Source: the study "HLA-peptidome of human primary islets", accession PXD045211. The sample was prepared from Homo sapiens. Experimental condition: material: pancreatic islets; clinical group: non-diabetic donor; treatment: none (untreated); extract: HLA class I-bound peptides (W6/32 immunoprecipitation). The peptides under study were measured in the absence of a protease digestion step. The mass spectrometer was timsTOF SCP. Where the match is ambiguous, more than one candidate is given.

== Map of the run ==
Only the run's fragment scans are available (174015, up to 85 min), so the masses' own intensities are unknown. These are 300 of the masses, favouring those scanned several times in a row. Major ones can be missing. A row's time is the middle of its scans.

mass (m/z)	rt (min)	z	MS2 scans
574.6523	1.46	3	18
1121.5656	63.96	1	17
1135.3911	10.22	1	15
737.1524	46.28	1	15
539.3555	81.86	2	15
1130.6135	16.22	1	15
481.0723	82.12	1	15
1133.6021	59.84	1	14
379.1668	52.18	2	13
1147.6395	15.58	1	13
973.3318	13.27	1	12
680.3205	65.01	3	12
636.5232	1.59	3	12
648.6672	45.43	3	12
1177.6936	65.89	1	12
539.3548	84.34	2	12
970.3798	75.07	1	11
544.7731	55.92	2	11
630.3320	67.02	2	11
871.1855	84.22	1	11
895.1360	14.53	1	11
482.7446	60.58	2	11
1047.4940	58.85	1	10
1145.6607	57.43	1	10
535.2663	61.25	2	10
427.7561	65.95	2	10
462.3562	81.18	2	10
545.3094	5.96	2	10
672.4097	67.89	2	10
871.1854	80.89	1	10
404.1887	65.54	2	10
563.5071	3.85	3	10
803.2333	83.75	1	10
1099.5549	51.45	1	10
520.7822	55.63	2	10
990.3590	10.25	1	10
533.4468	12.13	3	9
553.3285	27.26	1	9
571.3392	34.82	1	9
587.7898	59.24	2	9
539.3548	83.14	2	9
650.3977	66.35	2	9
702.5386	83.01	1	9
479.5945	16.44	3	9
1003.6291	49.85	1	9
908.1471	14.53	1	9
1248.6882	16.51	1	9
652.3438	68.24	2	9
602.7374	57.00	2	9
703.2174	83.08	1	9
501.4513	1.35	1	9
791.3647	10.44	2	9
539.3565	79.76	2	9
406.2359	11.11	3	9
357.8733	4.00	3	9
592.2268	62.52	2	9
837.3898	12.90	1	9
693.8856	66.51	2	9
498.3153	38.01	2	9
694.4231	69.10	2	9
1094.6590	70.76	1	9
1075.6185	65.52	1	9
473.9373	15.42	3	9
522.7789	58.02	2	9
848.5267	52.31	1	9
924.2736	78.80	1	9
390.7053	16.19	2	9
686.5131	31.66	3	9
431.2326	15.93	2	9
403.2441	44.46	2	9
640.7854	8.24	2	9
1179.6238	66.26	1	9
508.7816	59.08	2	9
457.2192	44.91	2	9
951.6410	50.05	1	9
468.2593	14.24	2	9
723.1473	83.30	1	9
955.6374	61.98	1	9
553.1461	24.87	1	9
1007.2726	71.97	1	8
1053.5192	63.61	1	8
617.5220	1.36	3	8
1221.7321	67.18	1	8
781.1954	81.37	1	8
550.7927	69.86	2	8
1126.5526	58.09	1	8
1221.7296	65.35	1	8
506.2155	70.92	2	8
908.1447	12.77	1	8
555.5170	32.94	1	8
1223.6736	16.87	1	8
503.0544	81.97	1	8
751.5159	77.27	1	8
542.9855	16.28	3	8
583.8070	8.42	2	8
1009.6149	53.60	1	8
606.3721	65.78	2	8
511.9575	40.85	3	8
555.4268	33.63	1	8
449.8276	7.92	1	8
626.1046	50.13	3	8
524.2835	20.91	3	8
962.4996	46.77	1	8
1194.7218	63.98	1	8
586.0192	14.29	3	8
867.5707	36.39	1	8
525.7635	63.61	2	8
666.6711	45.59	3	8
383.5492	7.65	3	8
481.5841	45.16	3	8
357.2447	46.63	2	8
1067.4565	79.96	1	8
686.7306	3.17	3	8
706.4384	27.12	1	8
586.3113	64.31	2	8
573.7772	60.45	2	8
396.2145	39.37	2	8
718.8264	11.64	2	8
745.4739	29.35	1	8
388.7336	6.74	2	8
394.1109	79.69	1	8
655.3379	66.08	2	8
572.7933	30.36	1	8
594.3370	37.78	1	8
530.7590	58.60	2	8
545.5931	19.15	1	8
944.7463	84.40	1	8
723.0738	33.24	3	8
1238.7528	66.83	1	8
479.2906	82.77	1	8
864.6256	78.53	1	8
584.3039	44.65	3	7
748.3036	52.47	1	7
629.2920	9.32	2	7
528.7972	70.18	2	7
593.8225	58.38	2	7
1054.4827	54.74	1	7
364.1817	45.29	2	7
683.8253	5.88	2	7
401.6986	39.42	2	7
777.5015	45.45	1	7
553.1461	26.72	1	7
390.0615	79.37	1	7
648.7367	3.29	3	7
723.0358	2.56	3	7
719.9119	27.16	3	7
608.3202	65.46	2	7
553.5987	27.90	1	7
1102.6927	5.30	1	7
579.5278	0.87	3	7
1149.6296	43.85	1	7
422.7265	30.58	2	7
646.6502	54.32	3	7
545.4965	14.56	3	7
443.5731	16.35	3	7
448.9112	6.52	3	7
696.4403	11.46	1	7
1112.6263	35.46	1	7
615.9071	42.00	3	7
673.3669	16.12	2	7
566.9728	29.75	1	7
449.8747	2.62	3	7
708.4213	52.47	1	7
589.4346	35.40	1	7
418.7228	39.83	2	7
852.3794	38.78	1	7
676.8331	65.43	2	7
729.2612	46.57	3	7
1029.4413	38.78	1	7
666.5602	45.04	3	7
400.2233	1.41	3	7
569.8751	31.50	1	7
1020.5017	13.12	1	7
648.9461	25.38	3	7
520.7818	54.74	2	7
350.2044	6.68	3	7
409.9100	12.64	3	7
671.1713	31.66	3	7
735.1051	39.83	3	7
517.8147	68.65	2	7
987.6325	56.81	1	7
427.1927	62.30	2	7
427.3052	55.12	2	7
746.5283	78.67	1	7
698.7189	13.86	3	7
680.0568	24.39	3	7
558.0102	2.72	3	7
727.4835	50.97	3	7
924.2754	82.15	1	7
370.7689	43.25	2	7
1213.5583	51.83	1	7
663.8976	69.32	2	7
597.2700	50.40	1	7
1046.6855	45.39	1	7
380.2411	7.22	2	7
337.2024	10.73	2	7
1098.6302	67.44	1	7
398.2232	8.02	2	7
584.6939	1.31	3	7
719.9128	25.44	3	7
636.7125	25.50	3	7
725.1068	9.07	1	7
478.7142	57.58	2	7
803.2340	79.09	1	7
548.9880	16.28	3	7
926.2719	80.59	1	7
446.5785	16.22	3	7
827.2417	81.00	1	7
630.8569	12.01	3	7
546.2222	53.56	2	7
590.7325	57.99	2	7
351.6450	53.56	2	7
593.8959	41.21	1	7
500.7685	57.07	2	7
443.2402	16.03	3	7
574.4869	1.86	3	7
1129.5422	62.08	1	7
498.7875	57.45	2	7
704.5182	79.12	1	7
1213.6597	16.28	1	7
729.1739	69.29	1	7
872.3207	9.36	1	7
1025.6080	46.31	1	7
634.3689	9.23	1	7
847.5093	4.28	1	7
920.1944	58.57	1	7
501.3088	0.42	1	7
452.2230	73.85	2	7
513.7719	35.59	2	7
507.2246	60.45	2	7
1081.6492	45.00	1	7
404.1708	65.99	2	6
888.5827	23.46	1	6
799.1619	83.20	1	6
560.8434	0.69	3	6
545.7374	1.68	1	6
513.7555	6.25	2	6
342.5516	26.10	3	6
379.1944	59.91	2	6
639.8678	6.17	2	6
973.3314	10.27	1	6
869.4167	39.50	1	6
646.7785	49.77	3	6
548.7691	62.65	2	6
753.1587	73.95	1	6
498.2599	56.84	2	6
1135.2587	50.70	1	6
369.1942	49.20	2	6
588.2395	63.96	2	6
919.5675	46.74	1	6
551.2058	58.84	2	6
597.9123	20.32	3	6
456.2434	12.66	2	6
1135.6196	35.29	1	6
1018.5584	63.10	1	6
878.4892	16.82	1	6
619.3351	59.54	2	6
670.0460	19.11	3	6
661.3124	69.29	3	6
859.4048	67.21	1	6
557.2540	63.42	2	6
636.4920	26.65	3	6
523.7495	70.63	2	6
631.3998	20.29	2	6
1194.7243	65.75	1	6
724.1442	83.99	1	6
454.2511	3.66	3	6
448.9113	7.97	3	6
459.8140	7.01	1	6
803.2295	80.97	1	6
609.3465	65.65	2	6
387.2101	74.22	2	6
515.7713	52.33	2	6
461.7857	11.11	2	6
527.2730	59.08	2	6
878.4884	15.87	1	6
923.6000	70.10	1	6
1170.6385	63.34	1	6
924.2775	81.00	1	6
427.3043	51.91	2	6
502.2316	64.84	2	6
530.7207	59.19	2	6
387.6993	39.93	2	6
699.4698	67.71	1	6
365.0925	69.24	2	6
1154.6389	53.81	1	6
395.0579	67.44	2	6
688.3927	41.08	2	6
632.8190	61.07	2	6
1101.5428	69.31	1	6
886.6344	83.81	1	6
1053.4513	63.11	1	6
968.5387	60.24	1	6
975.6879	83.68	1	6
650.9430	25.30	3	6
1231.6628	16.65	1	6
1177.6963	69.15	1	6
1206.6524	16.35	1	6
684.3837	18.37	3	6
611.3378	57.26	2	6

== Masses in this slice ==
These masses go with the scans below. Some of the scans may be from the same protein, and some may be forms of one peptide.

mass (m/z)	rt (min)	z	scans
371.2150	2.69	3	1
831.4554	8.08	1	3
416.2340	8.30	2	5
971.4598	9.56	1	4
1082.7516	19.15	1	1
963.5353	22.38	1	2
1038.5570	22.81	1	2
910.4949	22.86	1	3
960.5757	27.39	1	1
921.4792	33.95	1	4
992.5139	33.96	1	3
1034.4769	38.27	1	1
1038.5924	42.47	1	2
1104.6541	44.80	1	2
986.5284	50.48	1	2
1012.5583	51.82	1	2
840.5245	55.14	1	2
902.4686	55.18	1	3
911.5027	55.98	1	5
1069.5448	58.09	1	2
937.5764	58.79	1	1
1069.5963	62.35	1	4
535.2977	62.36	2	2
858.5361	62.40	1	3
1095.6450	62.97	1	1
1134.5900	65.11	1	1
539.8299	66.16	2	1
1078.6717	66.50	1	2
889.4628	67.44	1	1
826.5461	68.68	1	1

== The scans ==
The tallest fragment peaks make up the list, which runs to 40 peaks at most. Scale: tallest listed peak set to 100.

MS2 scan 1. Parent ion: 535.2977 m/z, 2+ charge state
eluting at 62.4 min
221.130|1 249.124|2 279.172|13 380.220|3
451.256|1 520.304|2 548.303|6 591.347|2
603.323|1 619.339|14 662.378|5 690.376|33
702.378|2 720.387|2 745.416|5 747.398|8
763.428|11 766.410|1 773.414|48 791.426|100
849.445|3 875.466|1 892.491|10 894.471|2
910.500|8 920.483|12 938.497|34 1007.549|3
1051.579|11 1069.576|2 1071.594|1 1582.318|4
What each peak is:
- 221.130: internal TF-CO
- 249.124: internal TF
- 279.172: y2
- 380.220: y3
- 451.256: y4
- 520.304: a4
- 548.303: b4
- 591.347: a5
- 619.339: b5
- 662.378: a6
- 690.376: b6
- 763.428: a7
- 773.414: b7-H2O
- 791.426: b7
- 910.500: a8
- 920.483: b8-H2O
- 938.497: b8
- 1069.576: precursor
Possible sequences: {"MRFLAATFL": "99%"}

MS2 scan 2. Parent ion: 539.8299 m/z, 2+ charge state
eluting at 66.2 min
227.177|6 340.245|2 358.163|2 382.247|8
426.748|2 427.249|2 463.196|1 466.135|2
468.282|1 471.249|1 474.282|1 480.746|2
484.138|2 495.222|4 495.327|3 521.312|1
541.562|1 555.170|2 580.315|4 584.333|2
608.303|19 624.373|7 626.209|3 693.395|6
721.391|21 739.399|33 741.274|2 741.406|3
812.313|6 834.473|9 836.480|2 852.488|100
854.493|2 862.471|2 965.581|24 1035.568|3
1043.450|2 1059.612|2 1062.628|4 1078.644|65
What each peak is:
- 227.177: b2
- 358.163: internal LDE
- 382.247: y3
- 426.748: y7^2
- 471.249: internal ILDE
- 474.282: b8^2
- 495.222: internal DEIH
- 495.327: y4
- 584.333: b5
- 624.373: y5
- 721.391: y6-H2O
- 739.399: y6
- 834.473: b7
- 852.488: y7
- 965.581: y8
- 1078.644: precursor
Possible sequences: {"IILDEIHLL": "90%", "LIIDEIHLL": "10%"}
Mass alone cannot separate the I and L versions.

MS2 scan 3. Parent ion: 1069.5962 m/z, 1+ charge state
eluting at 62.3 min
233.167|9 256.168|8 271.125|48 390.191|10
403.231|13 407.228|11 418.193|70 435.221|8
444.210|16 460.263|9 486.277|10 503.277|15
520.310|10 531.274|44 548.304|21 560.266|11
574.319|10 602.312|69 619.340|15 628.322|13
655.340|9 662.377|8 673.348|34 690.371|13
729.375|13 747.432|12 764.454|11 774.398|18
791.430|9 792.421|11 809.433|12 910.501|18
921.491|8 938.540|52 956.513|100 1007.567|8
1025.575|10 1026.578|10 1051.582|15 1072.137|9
Same neutral mass as scan 1, in a different charge state and at about the same time. The peaks in common include that scan's b4, b5, b6 and b7.
What each peak is:
- 256.168: internal LAA
- 403.231: internal FLAA
- 407.228: a3
- 435.221: b3
- 520.310: a4
- 531.274: b4-NH3
- 548.304: b4
- 602.312: b5-NH3
- 619.340: b5
- 662.377: a6
- 673.348: b6-NH3
- 690.371: b6
- 764.454: y7-H2O
- 774.398: b7-NH3
- 791.430: b7
- 921.491: b8-NH3
- 938.540: y8
- 1051.582: precursor-H2O
Possible sequences: {"MRFLAATFL": "99%"}

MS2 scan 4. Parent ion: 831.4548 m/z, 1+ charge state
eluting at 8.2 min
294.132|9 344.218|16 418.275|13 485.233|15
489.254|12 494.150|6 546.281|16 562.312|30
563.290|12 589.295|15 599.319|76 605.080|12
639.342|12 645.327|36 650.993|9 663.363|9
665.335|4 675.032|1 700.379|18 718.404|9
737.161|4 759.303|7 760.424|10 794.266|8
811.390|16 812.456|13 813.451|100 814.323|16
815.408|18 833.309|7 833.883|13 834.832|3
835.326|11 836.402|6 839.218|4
What each peak is:
- 418.275: y4
- 562.312: y6
- 599.319: b7
- 663.363: y7
- 700.379: b8
- 760.424: y8
- 813.451: precursor-H2O
Possible sequences: {"APTGSGKTI": "75%", "APTGSGKTL": "25%"}
Mass alone cannot separate the I and L versions.

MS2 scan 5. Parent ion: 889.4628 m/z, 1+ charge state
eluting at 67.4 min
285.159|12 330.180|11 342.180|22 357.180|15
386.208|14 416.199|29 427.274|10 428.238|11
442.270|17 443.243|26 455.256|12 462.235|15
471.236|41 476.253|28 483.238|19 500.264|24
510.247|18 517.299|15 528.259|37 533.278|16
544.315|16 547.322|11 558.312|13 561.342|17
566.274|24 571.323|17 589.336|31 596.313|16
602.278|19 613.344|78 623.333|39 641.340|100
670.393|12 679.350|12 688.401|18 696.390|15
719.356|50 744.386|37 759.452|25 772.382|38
What each peak is:
- 285.159: internal GGGL
- 443.243: a5
- 471.236: b5
- 476.253: y5
- 500.264: a6
- 510.247: b6-H2O
- 528.259: b6
- 533.278: y6
- 613.344: a7
- 623.333: b7-H2O
- 641.340: b7
- 719.356: y7
- 744.386: a8
- 772.382: b8
Possible sequences: {"GLWGGGLMV": "99%"}

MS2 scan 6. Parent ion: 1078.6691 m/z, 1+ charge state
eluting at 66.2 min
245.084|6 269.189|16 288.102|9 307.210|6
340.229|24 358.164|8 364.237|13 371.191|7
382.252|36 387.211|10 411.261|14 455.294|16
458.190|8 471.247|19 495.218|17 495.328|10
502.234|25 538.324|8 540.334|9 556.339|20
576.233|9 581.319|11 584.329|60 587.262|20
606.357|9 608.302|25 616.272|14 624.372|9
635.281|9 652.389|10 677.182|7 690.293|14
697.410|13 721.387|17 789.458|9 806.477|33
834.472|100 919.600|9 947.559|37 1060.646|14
Same neutral mass as scan 2, at another charge and at about the same time. The peaks in common include scan 2's b5, b7, y3, y4 and y5.
What each peak is:
- 358.164: internal LDE
- 364.237: y3-H2O
- 382.252: y3
- 455.294: b4
- 471.247: internal ILDE
- 495.218: internal DEIH
- 495.328: y4
- 556.339: a5
- 584.329: b5
- 606.357: y5-H2O
- 624.372: y5
- 697.410: b6
- 721.387: y6-H2O
- 806.477: a7
- 834.472: b7
- 947.559: b8
- 1060.646: precursor-H2O
Possible sequences: {"IILDEIHLL": "90%", "LIIDEIHLL": "10%"}
Mass alone cannot separate the I and L versions.

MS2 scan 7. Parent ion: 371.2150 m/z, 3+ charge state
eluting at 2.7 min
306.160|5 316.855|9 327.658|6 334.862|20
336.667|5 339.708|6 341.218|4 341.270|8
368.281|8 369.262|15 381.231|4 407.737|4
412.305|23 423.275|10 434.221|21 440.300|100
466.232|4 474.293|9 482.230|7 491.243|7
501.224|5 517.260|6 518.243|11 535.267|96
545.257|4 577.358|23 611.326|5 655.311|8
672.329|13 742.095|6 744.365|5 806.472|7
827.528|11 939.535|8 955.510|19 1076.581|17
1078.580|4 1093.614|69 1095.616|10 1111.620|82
What each peak is:
- 306.160: y2
- 327.658: y5-H2O^2
- 336.667: y5^2
- 339.708: b6^2
- 341.270: a3
- 369.262: b3
- 412.305: a4
- 423.275: b4-NH3
- 434.221: y3
- 440.300: b4
- 517.260: y4-H2O
- 518.243: y4-NH3
- 535.267: y4
- 577.358: b5
- 672.329: y5
- 806.472: b7
- 955.510: y8
- 1111.620: precursor
Possible sequences: {"RVIAHTQMR": "99%"}

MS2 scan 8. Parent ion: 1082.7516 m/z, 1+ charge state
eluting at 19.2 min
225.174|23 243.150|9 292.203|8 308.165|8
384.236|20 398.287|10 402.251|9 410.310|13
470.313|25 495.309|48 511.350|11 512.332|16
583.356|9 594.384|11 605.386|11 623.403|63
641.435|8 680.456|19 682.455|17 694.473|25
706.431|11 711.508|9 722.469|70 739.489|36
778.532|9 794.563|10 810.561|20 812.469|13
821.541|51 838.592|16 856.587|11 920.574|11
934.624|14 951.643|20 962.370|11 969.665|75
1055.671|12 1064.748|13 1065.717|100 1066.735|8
What each peak is:
- 243.150: internal NK
- 384.236: b3
- 470.313: internal NKKV
- 495.309: b4-NH3
- 512.332: b4
- 623.403: b5-NH3
- 711.508: a6
- 722.469: b6-NH3
- 739.489: b6
- 821.541: b7-NH3
- 934.624: b8-NH3
- 951.643: b8
- 1064.748: precursor-H2O
- 1065.717: precursor-NH3
- 1066.735: precursor-NH3 iso1
Possible sequences: {"RLNKKVVLL": "95%"}

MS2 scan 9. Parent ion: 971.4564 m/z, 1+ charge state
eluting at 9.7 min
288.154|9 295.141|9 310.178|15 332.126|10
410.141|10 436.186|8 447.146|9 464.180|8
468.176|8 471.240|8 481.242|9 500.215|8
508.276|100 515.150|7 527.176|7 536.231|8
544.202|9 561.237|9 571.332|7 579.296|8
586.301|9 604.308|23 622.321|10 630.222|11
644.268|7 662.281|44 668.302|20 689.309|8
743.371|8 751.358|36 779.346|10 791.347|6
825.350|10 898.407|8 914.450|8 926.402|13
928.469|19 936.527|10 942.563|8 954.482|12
What each peak is:
- 310.178: y2
- 436.186: a4
- 447.146: b4-NH3
- 464.180: b4
- 508.276: y4
- 544.202: b5-NH3
- 561.237: b5
- 604.308: y5-H2O
- 622.321: y5
- 644.268: b6-H2O
- 662.281: b6
- 751.358: y6
- 825.350: b7
- 914.450: y7
Possible sequences: {"GYENPTYK": "99%"}

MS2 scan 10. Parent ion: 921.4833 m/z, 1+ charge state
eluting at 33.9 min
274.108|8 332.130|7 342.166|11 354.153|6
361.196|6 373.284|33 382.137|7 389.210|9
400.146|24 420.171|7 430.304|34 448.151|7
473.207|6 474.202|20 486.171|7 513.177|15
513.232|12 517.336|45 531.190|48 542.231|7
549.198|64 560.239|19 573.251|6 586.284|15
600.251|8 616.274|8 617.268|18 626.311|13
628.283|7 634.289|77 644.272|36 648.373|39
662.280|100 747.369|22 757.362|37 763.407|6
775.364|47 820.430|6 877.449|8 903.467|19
What each peak is:
- 274.108: b3
- 373.284: y3
- 430.304: y4
- 517.336: y5
- 531.190: b6-H2O
- 549.198: b6
- 634.289: a7
- 644.272: b7-H2O
- 648.373: y6
- 662.280: b7
- 747.369: a8
- 757.362: b8-H2O
- 763.407: y7
- 775.364: b8
- 820.430: y8
- 903.467: precursor-H2O
Possible sequences: {"TGDMSGLLK": "99%"}

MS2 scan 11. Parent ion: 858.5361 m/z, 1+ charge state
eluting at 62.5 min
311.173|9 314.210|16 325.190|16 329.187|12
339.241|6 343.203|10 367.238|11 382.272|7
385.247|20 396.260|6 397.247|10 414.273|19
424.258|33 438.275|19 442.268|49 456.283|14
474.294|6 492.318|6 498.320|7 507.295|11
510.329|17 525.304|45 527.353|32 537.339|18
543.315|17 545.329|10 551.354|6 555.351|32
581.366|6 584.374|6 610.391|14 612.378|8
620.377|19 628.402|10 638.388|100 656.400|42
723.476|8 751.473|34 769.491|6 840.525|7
What each peak is:
- 314.210: b3
- 343.203: internal AGLT
- 367.238: b4-H2O
- 385.247: b4
- 414.273: a5
- 424.258: b5-H2O
- 442.268: b5
- 456.283: y5-H2O
- 474.294: y5
- 527.353: a6
- 537.339: b6-H2O
- 545.329: y6
- 555.351: b6
- 628.402: a7
- 638.388: b7-H2O
- 656.400: b7
- 751.473: b8-H2O
- 769.491: b8
- 840.525: precursor-H2O
Possible sequences: {"SLIAGLTIA": "98%"}

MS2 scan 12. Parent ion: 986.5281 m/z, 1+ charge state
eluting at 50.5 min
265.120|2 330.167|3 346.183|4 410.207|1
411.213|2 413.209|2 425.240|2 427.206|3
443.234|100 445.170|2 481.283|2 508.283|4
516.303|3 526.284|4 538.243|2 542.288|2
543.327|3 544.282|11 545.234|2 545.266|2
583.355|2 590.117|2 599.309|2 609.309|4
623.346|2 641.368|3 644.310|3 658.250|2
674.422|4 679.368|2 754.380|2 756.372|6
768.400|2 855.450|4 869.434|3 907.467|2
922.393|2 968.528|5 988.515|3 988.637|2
What each peak is:
- 330.167: internal VET
- 346.183: y3
- 425.240: b4-H2O
- 443.234: b4
- 516.303: a5
- 526.284: b5-H2O
- 544.282: b5
- 623.346: b6-H2O
- 641.368: b6
- 754.380: y7-H2O
- 869.434: b8
- 968.528: precursor-H2O
Possible sequences: {"TIVETPPMV": "70%", "other": "30%"}

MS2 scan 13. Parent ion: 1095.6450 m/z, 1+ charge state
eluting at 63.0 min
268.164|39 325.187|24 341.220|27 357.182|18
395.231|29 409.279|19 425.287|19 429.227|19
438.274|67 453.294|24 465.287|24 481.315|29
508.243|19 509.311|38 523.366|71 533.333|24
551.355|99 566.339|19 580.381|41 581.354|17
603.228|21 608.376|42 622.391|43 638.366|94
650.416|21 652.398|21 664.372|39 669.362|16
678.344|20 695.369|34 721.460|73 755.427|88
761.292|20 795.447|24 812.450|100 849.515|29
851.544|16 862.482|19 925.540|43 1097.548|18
What each peak is:
- 268.164: internal LGP
- 325.187: internal GPLG
- 341.220: b4
- 357.182: y3-H2O
- 438.274: b5
- 509.311: internal PLGLQ
- 523.366: a6
- 551.355: b6
- 580.381: a7
- 608.376: b7
- 721.460: b8
- 755.427: y7
- 812.450: y8
- 849.515: b9
- 925.540: y9
Possible sequences: {"AVLGPLGLQEV": "99%"}

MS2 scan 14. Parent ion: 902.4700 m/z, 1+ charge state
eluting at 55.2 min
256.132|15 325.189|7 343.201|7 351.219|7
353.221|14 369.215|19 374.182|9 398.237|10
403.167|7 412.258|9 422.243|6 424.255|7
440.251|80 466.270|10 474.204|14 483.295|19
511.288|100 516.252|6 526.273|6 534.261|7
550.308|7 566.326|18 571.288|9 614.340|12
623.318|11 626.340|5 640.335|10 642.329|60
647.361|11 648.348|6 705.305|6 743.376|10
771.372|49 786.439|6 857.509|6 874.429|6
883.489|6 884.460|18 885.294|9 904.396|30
What each peak is:
- 256.132: b3
- 353.221: internal PALA
- 369.215: b4
- 403.167: internal AAME
- 412.258: a5
- 422.243: b5-H2O
- 424.255: internal PALAA
- 440.251: b5
- 483.295: a6
- 511.288: b6
- 516.252: y5-H2O
- 534.261: y5
- 614.340: a7
- 642.329: b7
- 743.376: a8
- 771.372: b8
- 884.460: precursor-H2O
Possible sequences: {"SPALAAMEL": "99%"}

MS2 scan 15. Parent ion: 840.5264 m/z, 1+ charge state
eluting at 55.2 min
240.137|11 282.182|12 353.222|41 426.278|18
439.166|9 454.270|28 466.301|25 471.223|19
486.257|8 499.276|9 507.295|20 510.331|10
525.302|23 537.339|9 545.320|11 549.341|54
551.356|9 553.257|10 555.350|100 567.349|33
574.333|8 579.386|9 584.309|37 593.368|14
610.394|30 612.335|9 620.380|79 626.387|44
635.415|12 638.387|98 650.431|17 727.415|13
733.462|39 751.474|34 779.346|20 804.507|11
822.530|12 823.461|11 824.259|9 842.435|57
What each peak is:
- 240.137: internal APA
- 282.182: internal PAL
- 353.222: internal APAL
- 426.278: a5
- 454.270: b5
- 466.301: internal PALAL
- 549.341: b6-H2O
- 555.350: y6
- 567.349: b6
- 610.394: a7
- 620.380: b7-H2O
- 626.387: y7
- 638.387: b7
- 733.462: b8-H2O
- 751.474: b8
Possible sequences: {"LTAPALALA": "90%", "LPALATALA": "10%"}
The fragments do not clearly separate these candidates.

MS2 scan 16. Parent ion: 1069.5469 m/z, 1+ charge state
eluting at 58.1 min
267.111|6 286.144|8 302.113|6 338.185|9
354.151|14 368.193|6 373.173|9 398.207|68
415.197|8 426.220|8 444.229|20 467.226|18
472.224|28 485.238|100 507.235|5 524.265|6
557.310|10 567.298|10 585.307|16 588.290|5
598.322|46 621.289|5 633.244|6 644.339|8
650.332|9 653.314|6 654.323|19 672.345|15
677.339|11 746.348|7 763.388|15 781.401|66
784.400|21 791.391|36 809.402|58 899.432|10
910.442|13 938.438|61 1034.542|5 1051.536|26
What each peak is:
- 267.111: internal HE
- 286.144: b3
- 302.113: internal DW
- 338.185: internal LSH
- 398.207: y3
- 415.197: internal LDW
- 444.229: a4
- 467.226: y4-H2O
- 472.224: b4
- 485.238: y4
- 524.265: internal WLSH
- 557.310: a5
- 567.298: b5-H2O
- 585.307: b5
- 598.322: y5
- 644.339: a6
- 654.323: b6-H2O
- 672.345: b6
- 781.401: a7
- 784.400: y6
- 791.391: b7-H2O
- 809.402: b7
- 899.432: y7
- 910.442: a8
- 938.438: b8
- 1051.536: precursor-H2O
Possible sequences: {"GLDWLSHEL": "99%"}

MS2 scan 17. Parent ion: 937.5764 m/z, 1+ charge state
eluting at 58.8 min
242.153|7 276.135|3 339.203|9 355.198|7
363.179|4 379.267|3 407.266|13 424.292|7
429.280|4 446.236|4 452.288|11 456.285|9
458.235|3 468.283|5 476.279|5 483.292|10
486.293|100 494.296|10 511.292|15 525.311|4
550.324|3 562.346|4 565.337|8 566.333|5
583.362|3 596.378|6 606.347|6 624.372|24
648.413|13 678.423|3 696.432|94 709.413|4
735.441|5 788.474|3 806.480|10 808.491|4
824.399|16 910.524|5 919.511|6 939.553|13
What each peak is:
- 242.153: b2
- 339.203: b3
- 355.198: internal PVSA
- 407.266: internal PLPV
- 424.292: a4
- 452.288: b4
- 468.283: y5-H2O
- 486.293: y5
- 494.296: internal PLPVS
- 565.337: internal PLPVSA
- 566.333: internal PLPVSA iso1
- 648.413: b6
- 678.423: y7-H2O
- 696.432: y7
- 735.441: b7
- 788.474: b8-H2O
- 806.480: b8
Possible sequences: {"LQPLPVSAL": "99%"}

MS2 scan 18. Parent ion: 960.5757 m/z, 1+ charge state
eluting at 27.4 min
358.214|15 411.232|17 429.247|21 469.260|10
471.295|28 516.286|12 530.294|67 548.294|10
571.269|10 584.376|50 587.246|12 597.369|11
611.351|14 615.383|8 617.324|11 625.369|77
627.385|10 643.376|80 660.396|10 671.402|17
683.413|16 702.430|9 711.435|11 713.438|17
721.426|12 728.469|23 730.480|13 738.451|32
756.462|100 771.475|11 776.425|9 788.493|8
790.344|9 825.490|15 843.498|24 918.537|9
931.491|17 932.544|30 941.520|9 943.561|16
What each peak is:
- 358.214: internal KQT
- 411.232: b4-H2O
- 429.247: b4
- 471.295: internal KQTL
- 530.294: b5
- 615.383: a6
- 625.369: b6-H2O
- 643.376: b6
- 660.396: y6
- 728.469: a7
- 738.451: b7-H2O
- 756.462: b7
- 788.493: y7
- 825.490: b8-H2O
- 843.498: b8
- 943.561: precursor-NH3
Possible sequences: {"TAKQTLISV": "99%"}

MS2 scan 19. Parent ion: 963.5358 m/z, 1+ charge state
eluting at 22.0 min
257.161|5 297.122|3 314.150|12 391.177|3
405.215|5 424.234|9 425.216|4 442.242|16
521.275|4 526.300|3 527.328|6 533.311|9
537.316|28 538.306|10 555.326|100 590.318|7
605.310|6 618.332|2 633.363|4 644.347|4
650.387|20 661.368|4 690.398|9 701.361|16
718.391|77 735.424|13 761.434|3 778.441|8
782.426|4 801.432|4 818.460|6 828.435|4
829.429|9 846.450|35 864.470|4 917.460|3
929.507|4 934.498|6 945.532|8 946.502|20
What each peak is:
- 257.161: internal QK
- 314.150: b3
- 405.215: internal LYQ
- 424.234: b4-H2O
- 425.216: b4-NH3
- 442.242: b4
- 527.328: a5
- 533.311: internal QKLY
- 537.316: b5-H2O
- 555.326: b5
- 633.363: y5-NH3
- 650.387: y5
- 690.398: a6
- 701.361: b6-NH3
- 718.391: b6
- 778.441: y6
- 818.460: a7
- 828.435: b7-H2O
- 829.429: b7-NH3
- 846.450: b7
- 946.502: precursor-NH3
Possible sequences: {"GQQKLYQV": "99%"}

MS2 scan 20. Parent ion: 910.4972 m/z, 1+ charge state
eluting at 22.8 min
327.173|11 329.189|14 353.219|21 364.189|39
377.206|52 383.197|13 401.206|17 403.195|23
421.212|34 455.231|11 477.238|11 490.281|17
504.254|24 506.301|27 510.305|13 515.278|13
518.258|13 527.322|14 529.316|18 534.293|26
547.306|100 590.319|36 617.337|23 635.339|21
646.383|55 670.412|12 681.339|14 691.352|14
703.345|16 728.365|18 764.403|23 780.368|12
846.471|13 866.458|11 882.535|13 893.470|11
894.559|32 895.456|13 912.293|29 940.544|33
What each peak is:
- 364.189: b3
- 377.206: y3
- 401.206: internal GITE
- 403.195: b4-H2O
- 421.212: b4
- 490.281: y4
- 506.301: a5
- 529.316: y5-H2O
- 534.293: b5
- 547.306: y5
- 617.337: b6-H2O
- 635.339: b6
- 646.383: y6
- 764.403: b7
- 893.470: precursor-NH3
Possible sequences: {"TYVGITEK": "99%"}

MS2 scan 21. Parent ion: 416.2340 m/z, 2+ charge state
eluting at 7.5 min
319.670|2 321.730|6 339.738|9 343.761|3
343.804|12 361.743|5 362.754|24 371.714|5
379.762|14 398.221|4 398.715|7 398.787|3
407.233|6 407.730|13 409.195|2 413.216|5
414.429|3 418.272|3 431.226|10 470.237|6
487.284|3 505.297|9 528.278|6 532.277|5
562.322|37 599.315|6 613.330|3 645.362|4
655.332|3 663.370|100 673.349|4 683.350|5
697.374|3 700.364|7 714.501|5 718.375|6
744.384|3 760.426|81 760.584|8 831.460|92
What each peak is:
- 371.714: y8-H2O^2
- 407.233: precursor-H2O^2
- 407.730: precursor-NH3^2
- 418.272: y4
- 487.284: y5-H2O
- 505.297: y5
- 528.278: internal PTGSGK
- 562.322: y6
- 599.315: b7
- 645.362: y7-H2O
- 663.370: y7
- 683.350: b8-NH3
- 700.364: b8
- 760.426: y8
- 831.460: precursor
Possible sequences: {"APTGSGKTI": "75%", "APTGSGKTL": "25%"}
Mass alone cannot separate the I and L versions.

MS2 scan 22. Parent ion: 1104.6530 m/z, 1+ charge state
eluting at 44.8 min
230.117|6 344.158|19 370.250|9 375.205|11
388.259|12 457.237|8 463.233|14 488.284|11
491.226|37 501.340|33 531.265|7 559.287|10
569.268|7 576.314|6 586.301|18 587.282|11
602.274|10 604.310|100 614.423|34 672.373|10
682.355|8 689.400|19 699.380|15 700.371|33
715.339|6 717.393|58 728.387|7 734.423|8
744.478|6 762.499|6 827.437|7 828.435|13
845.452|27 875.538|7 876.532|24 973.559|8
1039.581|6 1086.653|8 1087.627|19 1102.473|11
What each peak is:
- 230.117: b2
- 344.158: b3
- 370.250: y3-H2O
- 375.205: internal NFL
- 388.259: y3
- 463.233: a4
- 488.284: internal NFLI
- 491.226: b4
- 501.340: y4
- 576.314: a5
- 586.301: b5-H2O
- 587.282: b5-NH3
- 604.310: b5
- 614.423: y5
- 689.400: a6
- 699.380: b6-H2O
- 700.371: b6-NH3
- 717.393: b6
- 744.478: y6-NH3
- 827.437: b7-H2O
- 828.435: b7-NH3
- 845.452: b7
- 875.538: y7
- 973.559: b8
- 1087.627: precursor-NH3
Possible sequences: {"TQNFLIQKI": "99%"}

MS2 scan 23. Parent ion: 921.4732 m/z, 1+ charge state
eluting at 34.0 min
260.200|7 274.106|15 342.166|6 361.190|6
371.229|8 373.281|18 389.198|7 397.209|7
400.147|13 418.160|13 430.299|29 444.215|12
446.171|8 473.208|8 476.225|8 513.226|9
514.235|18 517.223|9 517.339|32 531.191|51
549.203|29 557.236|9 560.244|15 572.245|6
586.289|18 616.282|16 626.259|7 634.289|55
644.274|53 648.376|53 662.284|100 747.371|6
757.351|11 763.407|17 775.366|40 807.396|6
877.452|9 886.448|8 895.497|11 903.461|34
The same precursor as scan 10 and at about the same time. The peaks in common include that scan's b6, b7, b8, y3, y4, y5, y6 and y7.
What each peak is:
- 260.200: y2
- 274.106: b3
- 371.229: internal SGLL
- 373.281: y3
- 430.299: y4
- 517.339: y5
- 531.191: b6-H2O
- 549.203: b6
- 634.289: a7
- 644.274: b7-H2O
- 648.376: y6
- 662.284: b7
- 747.371: a8
- 757.351: b8-H2O
- 763.407: y7
- 775.366: b8
- 903.461: precursor-H2O
Possible sequences: {"TGDMSGLLK": "99%"}

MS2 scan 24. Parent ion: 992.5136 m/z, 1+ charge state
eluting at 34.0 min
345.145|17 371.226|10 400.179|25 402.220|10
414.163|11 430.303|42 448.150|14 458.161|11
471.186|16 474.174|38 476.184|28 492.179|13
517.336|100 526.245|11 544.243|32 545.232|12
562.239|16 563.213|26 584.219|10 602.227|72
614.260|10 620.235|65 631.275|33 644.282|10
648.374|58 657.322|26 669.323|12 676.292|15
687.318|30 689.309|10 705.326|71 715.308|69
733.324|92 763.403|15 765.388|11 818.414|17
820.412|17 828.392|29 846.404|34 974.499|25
Compared with scan 10, this peptide measures about 71.03 Da heavier. Recurring here: that scan's y4, y5, y6 and y7. Moved by the same mass: scan 10's b3 to 345.145 (b4 here), b6 to 620.235 (b7 here), b7 to 733.324 (b8 here), b8 to 846.404 (b9 here).
What each peak is:
- 345.145: b4
- 371.226: internal SGLL
- 430.303: y4
- 476.184: b5
- 517.336: y5
- 563.213: b6
- 602.227: b7-H2O
- 620.235: b7
- 648.374: y6
- 705.326: a8
- 715.308: b8-H2O
- 733.324: b8
- 763.403: y7
- 818.414: a9
- 828.392: b9-H2O
- 846.404: b9
- 974.499: precursor-H2O
Possible sequences: {"ATGDMSGLLK": "99%"}

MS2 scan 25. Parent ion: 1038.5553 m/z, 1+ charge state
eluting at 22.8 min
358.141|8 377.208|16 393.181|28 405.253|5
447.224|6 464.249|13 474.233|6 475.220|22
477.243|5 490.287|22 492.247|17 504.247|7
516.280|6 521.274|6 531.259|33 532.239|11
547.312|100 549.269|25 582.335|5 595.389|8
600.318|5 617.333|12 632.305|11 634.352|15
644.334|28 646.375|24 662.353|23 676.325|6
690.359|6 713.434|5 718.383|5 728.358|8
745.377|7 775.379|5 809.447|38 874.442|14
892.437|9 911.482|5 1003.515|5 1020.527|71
Compared with scan 20, the neutral mass is about 128.06 Da heavier. Shared peaks include scan 20's y3, y4, y5 and y6. Moved by the same mass: that scan's b3 to 492.247 (b4 here), b4 to 549.269 (b5 here), b5 to 662.353 (b6 here).
What each peak is:
- 377.208: y3
- 393.181: b3
- 464.249: a4
- 474.233: b4-H2O
- 475.220: b4-NH3
- 490.287: y4
- 492.247: b4
- 521.274: a5
- 531.259: b5-H2O
- 532.239: b5-NH3
- 547.312: y5
- 549.269: b5
- 634.352: a6
- 644.334: b6-H2O
- 646.375: y6
- 662.353: b6
- 745.377: b7-H2O
- 809.447: y7
- 874.442: b8-H2O
- 892.437: b8
- 1020.527: precursor-H2O
Possible sequences: {"QTYVGITEK": "99%"}

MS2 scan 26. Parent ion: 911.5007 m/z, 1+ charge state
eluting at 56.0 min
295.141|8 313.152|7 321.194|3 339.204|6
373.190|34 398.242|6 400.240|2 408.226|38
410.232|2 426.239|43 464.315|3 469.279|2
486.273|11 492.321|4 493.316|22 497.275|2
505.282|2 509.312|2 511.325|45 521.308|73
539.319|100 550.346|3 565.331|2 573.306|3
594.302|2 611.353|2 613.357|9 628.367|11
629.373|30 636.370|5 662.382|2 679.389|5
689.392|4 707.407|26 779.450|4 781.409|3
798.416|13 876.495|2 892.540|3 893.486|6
What each peak is:
- 295.141: internal PQS-H2O
- 313.152: internal PQS
- 339.204: b3
- 373.190: y3
- 398.242: a4
- 408.226: b4-H2O
- 426.239: b4
- 486.273: y4
- 511.325: a5
- 521.308: b5-H2O
- 539.319: b5
- 573.306: y5
- 636.370: b6
- 689.392: b7-H2O
- 707.407: b7
- 781.409: y7-NH3
- 798.416: y7
- 893.486: precursor-H2O
Possible sequences: {"LPQSLPAW": "99%"}

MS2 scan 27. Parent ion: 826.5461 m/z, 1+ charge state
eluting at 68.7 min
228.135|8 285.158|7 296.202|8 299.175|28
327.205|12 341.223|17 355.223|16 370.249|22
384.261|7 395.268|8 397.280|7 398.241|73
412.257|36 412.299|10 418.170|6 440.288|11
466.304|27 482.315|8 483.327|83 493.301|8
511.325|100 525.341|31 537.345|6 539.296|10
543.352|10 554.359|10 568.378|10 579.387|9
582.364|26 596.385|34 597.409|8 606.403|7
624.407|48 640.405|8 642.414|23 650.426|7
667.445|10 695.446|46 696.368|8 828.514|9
What each peak is:
- 228.135: internal LGG
- 341.223: b4
- 370.249: a5
- 398.241: b5
- 483.327: a6
- 511.325: b6
- 543.352: y6
- 606.403: b7-H2O
- 624.407: b7
- 667.445: a8
- 695.446: b8
Possible sequences: {"GILGGILAL": "35%", "AIVGGILAL": "30%", "LAVNLIAI": "25%"}
The fragments do not clearly separate these candidates.

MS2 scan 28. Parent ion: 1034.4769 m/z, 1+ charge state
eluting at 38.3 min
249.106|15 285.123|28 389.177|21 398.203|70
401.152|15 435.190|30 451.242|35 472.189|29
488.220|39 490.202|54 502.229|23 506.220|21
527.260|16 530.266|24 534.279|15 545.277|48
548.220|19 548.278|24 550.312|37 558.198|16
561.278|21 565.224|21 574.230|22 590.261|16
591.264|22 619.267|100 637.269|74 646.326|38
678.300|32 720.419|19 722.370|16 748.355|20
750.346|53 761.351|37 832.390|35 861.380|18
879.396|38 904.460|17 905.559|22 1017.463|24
What each peak is:
- 285.123: y2
- 398.203: y3
- 435.190: internal ADTF
- 472.189: b5-H2O
- 490.202: b5
- 527.260: y4-H2O
- 545.277: y4
- 619.267: b6-H2O
- 637.269: b6
- 646.326: y5
- 750.346: b7
- 761.351: y6
- 832.390: y7
- 861.380: b8-H2O
- 879.396: b8
Possible sequences: {"AMADTFLEH": "99%"}

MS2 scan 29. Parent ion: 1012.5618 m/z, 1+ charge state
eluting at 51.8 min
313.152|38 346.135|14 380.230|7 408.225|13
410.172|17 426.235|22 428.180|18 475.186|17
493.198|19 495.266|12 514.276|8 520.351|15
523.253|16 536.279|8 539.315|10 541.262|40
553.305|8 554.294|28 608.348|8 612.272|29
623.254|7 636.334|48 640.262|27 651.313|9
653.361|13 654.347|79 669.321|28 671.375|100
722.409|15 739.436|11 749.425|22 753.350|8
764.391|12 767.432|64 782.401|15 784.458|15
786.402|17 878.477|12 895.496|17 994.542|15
What each peak is:
- 313.152: internal PNT
- 426.235: internal PNTL
- 428.180: internal DPNT
- 536.279: b5-NH3
- 553.305: b5
- 554.294: internal PNTLQ
- 636.334: b6-H2O
- 653.361: y6-H2O
- 654.347: b6
- 671.375: y6
- 739.436: a7
- 749.425: b7-H2O
- 767.432: b7
- 786.402: y7
- 895.496: b8
Possible sequences: {"LIDPNTLQV": "99%"}

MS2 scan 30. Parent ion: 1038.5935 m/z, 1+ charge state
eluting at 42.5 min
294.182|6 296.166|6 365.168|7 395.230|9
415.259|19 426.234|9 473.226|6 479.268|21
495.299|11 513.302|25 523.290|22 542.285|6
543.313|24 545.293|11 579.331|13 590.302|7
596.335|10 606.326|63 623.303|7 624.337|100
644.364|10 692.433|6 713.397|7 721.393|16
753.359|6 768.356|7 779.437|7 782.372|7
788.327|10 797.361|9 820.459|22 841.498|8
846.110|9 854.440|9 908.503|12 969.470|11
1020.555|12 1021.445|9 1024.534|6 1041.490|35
What each peak is:
- 294.182: internal PPV
- 296.166: b3
- 395.230: b4
- 415.259: y4
- 426.234: internal PVTQ
- 523.290: internal PPVTQ
- 543.313: y5
- 596.335: a6
- 606.326: b6-H2O
- 624.337: b6
- 644.364: y6
- 721.393: b7
- 820.459: b8
Possible sequences: {"TPPVTQPVSL": "99%"}

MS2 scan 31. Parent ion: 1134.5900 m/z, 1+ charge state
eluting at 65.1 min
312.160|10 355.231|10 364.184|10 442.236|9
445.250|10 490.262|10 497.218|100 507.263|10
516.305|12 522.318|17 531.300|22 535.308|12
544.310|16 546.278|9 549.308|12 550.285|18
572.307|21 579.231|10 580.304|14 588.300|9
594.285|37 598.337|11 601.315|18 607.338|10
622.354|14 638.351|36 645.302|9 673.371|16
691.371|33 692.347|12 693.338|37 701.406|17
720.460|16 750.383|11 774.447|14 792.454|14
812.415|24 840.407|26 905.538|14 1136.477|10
What each peak is:
- 312.160: internal DPV
- 442.236: y3
- 497.218: b4
- 507.263: internal PVFY
- 638.351: y5
- 693.338: b6
- 812.415: a7
- 840.407: b7
Possible sequences: {"HMLDPVFYL": "90%"}

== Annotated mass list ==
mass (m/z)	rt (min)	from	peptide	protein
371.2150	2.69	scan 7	RVIAHTQMR	RPL3
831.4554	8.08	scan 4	APTGSGKTI (I or L uncertain)	SNRNP200 (or a close relative)
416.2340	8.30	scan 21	APTGSGKTI (I or L uncertain)	SNRNP200 (or a close relative)
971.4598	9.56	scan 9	GYENPTYK	APLP2 (or a close relative)
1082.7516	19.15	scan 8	RLNKKVVLL	SNRNP200
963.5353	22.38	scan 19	GQQKLYQV	NEDD9
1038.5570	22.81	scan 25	QTYVGITEK	SNRNP200
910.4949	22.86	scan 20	TYVGITEK	SNRNP200
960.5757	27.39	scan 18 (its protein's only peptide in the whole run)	TAKQTLISV	SUCO (rests on one peptide)
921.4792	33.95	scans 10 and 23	TGDMSGLLK	AAMP
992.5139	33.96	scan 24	ATGDMSGLLK	AAMP
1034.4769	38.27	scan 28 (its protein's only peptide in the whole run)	AMADTFLEH	PKM (or a close relative) (rests on one peptide)
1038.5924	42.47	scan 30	TPPVTQPVSL	SCAF4
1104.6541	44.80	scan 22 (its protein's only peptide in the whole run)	TQNFLIQKI	BCL10 (rests on one peptide)
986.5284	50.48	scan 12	TIVETPPMV (uncertain)	RPL3, if the peptide is right
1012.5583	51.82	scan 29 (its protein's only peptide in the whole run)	LIDPNTLQV	NMD3 (rests on one peptide)
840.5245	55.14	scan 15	LTAPALALA	APLP2
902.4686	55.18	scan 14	SPALAAMEL	SNRNP200
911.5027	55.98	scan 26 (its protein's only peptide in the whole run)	LPQSLPAW	XBP1 (rests on one peptide)
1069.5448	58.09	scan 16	GLDWLSHEL	ARF5
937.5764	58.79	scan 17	LQPLPVSAL	SNRNP200
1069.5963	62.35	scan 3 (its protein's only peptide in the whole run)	MRFLAATFL	NPC2 (rests on one peptide)
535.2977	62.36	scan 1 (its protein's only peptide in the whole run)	MRFLAATFL	NPC2 (rests on one peptide)
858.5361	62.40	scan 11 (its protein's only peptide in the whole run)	SLIAGLTIA	S100A10 (rests on one peptide)
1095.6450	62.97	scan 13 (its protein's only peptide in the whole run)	AVLGPLGLQEV	THTPA (rests on one peptide)
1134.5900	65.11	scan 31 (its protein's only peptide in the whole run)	HMLDPVFYL	ATP10D (rests on one peptide)
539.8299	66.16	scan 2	IILDEIHLL	SNRNP200 (or a close relative)
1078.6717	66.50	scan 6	IILDEIHLL	SNRNP200 (or a close relative)
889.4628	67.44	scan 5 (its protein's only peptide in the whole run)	GLWGGGLMV	TM4SF19 (rests on one peptide)
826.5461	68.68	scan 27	GILGGILAL (only a guess)	-

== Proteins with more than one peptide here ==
- Scans 2, 4, 6, 8, 14, 17, 20, 21 and 25: 7 peptides of U5 small nuclear ribonucleoprotein 200 kDa helicase (SNRNP200, O75643). These scans cover residues 612-620, 687-695, 1304-1312, 1350-1358, 1400-1408 and 1937-1945 of its 2136 residues. 2 of the peptides could also come from a close relative.
- Scans 9 and 15: 2 peptides of Amyloid beta precursor like protein 2 (APLP2, Q06481). These scans cover residues 23-31 and 749-756 of its 763 residues. 1 of the peptides could also come from a close relative.
- Scans 10, 23 and 24: 2 peptides of Angio-associated migratory cell protein (AAMP, Q13685). These scans cover residues 150-159 of its 434 residues.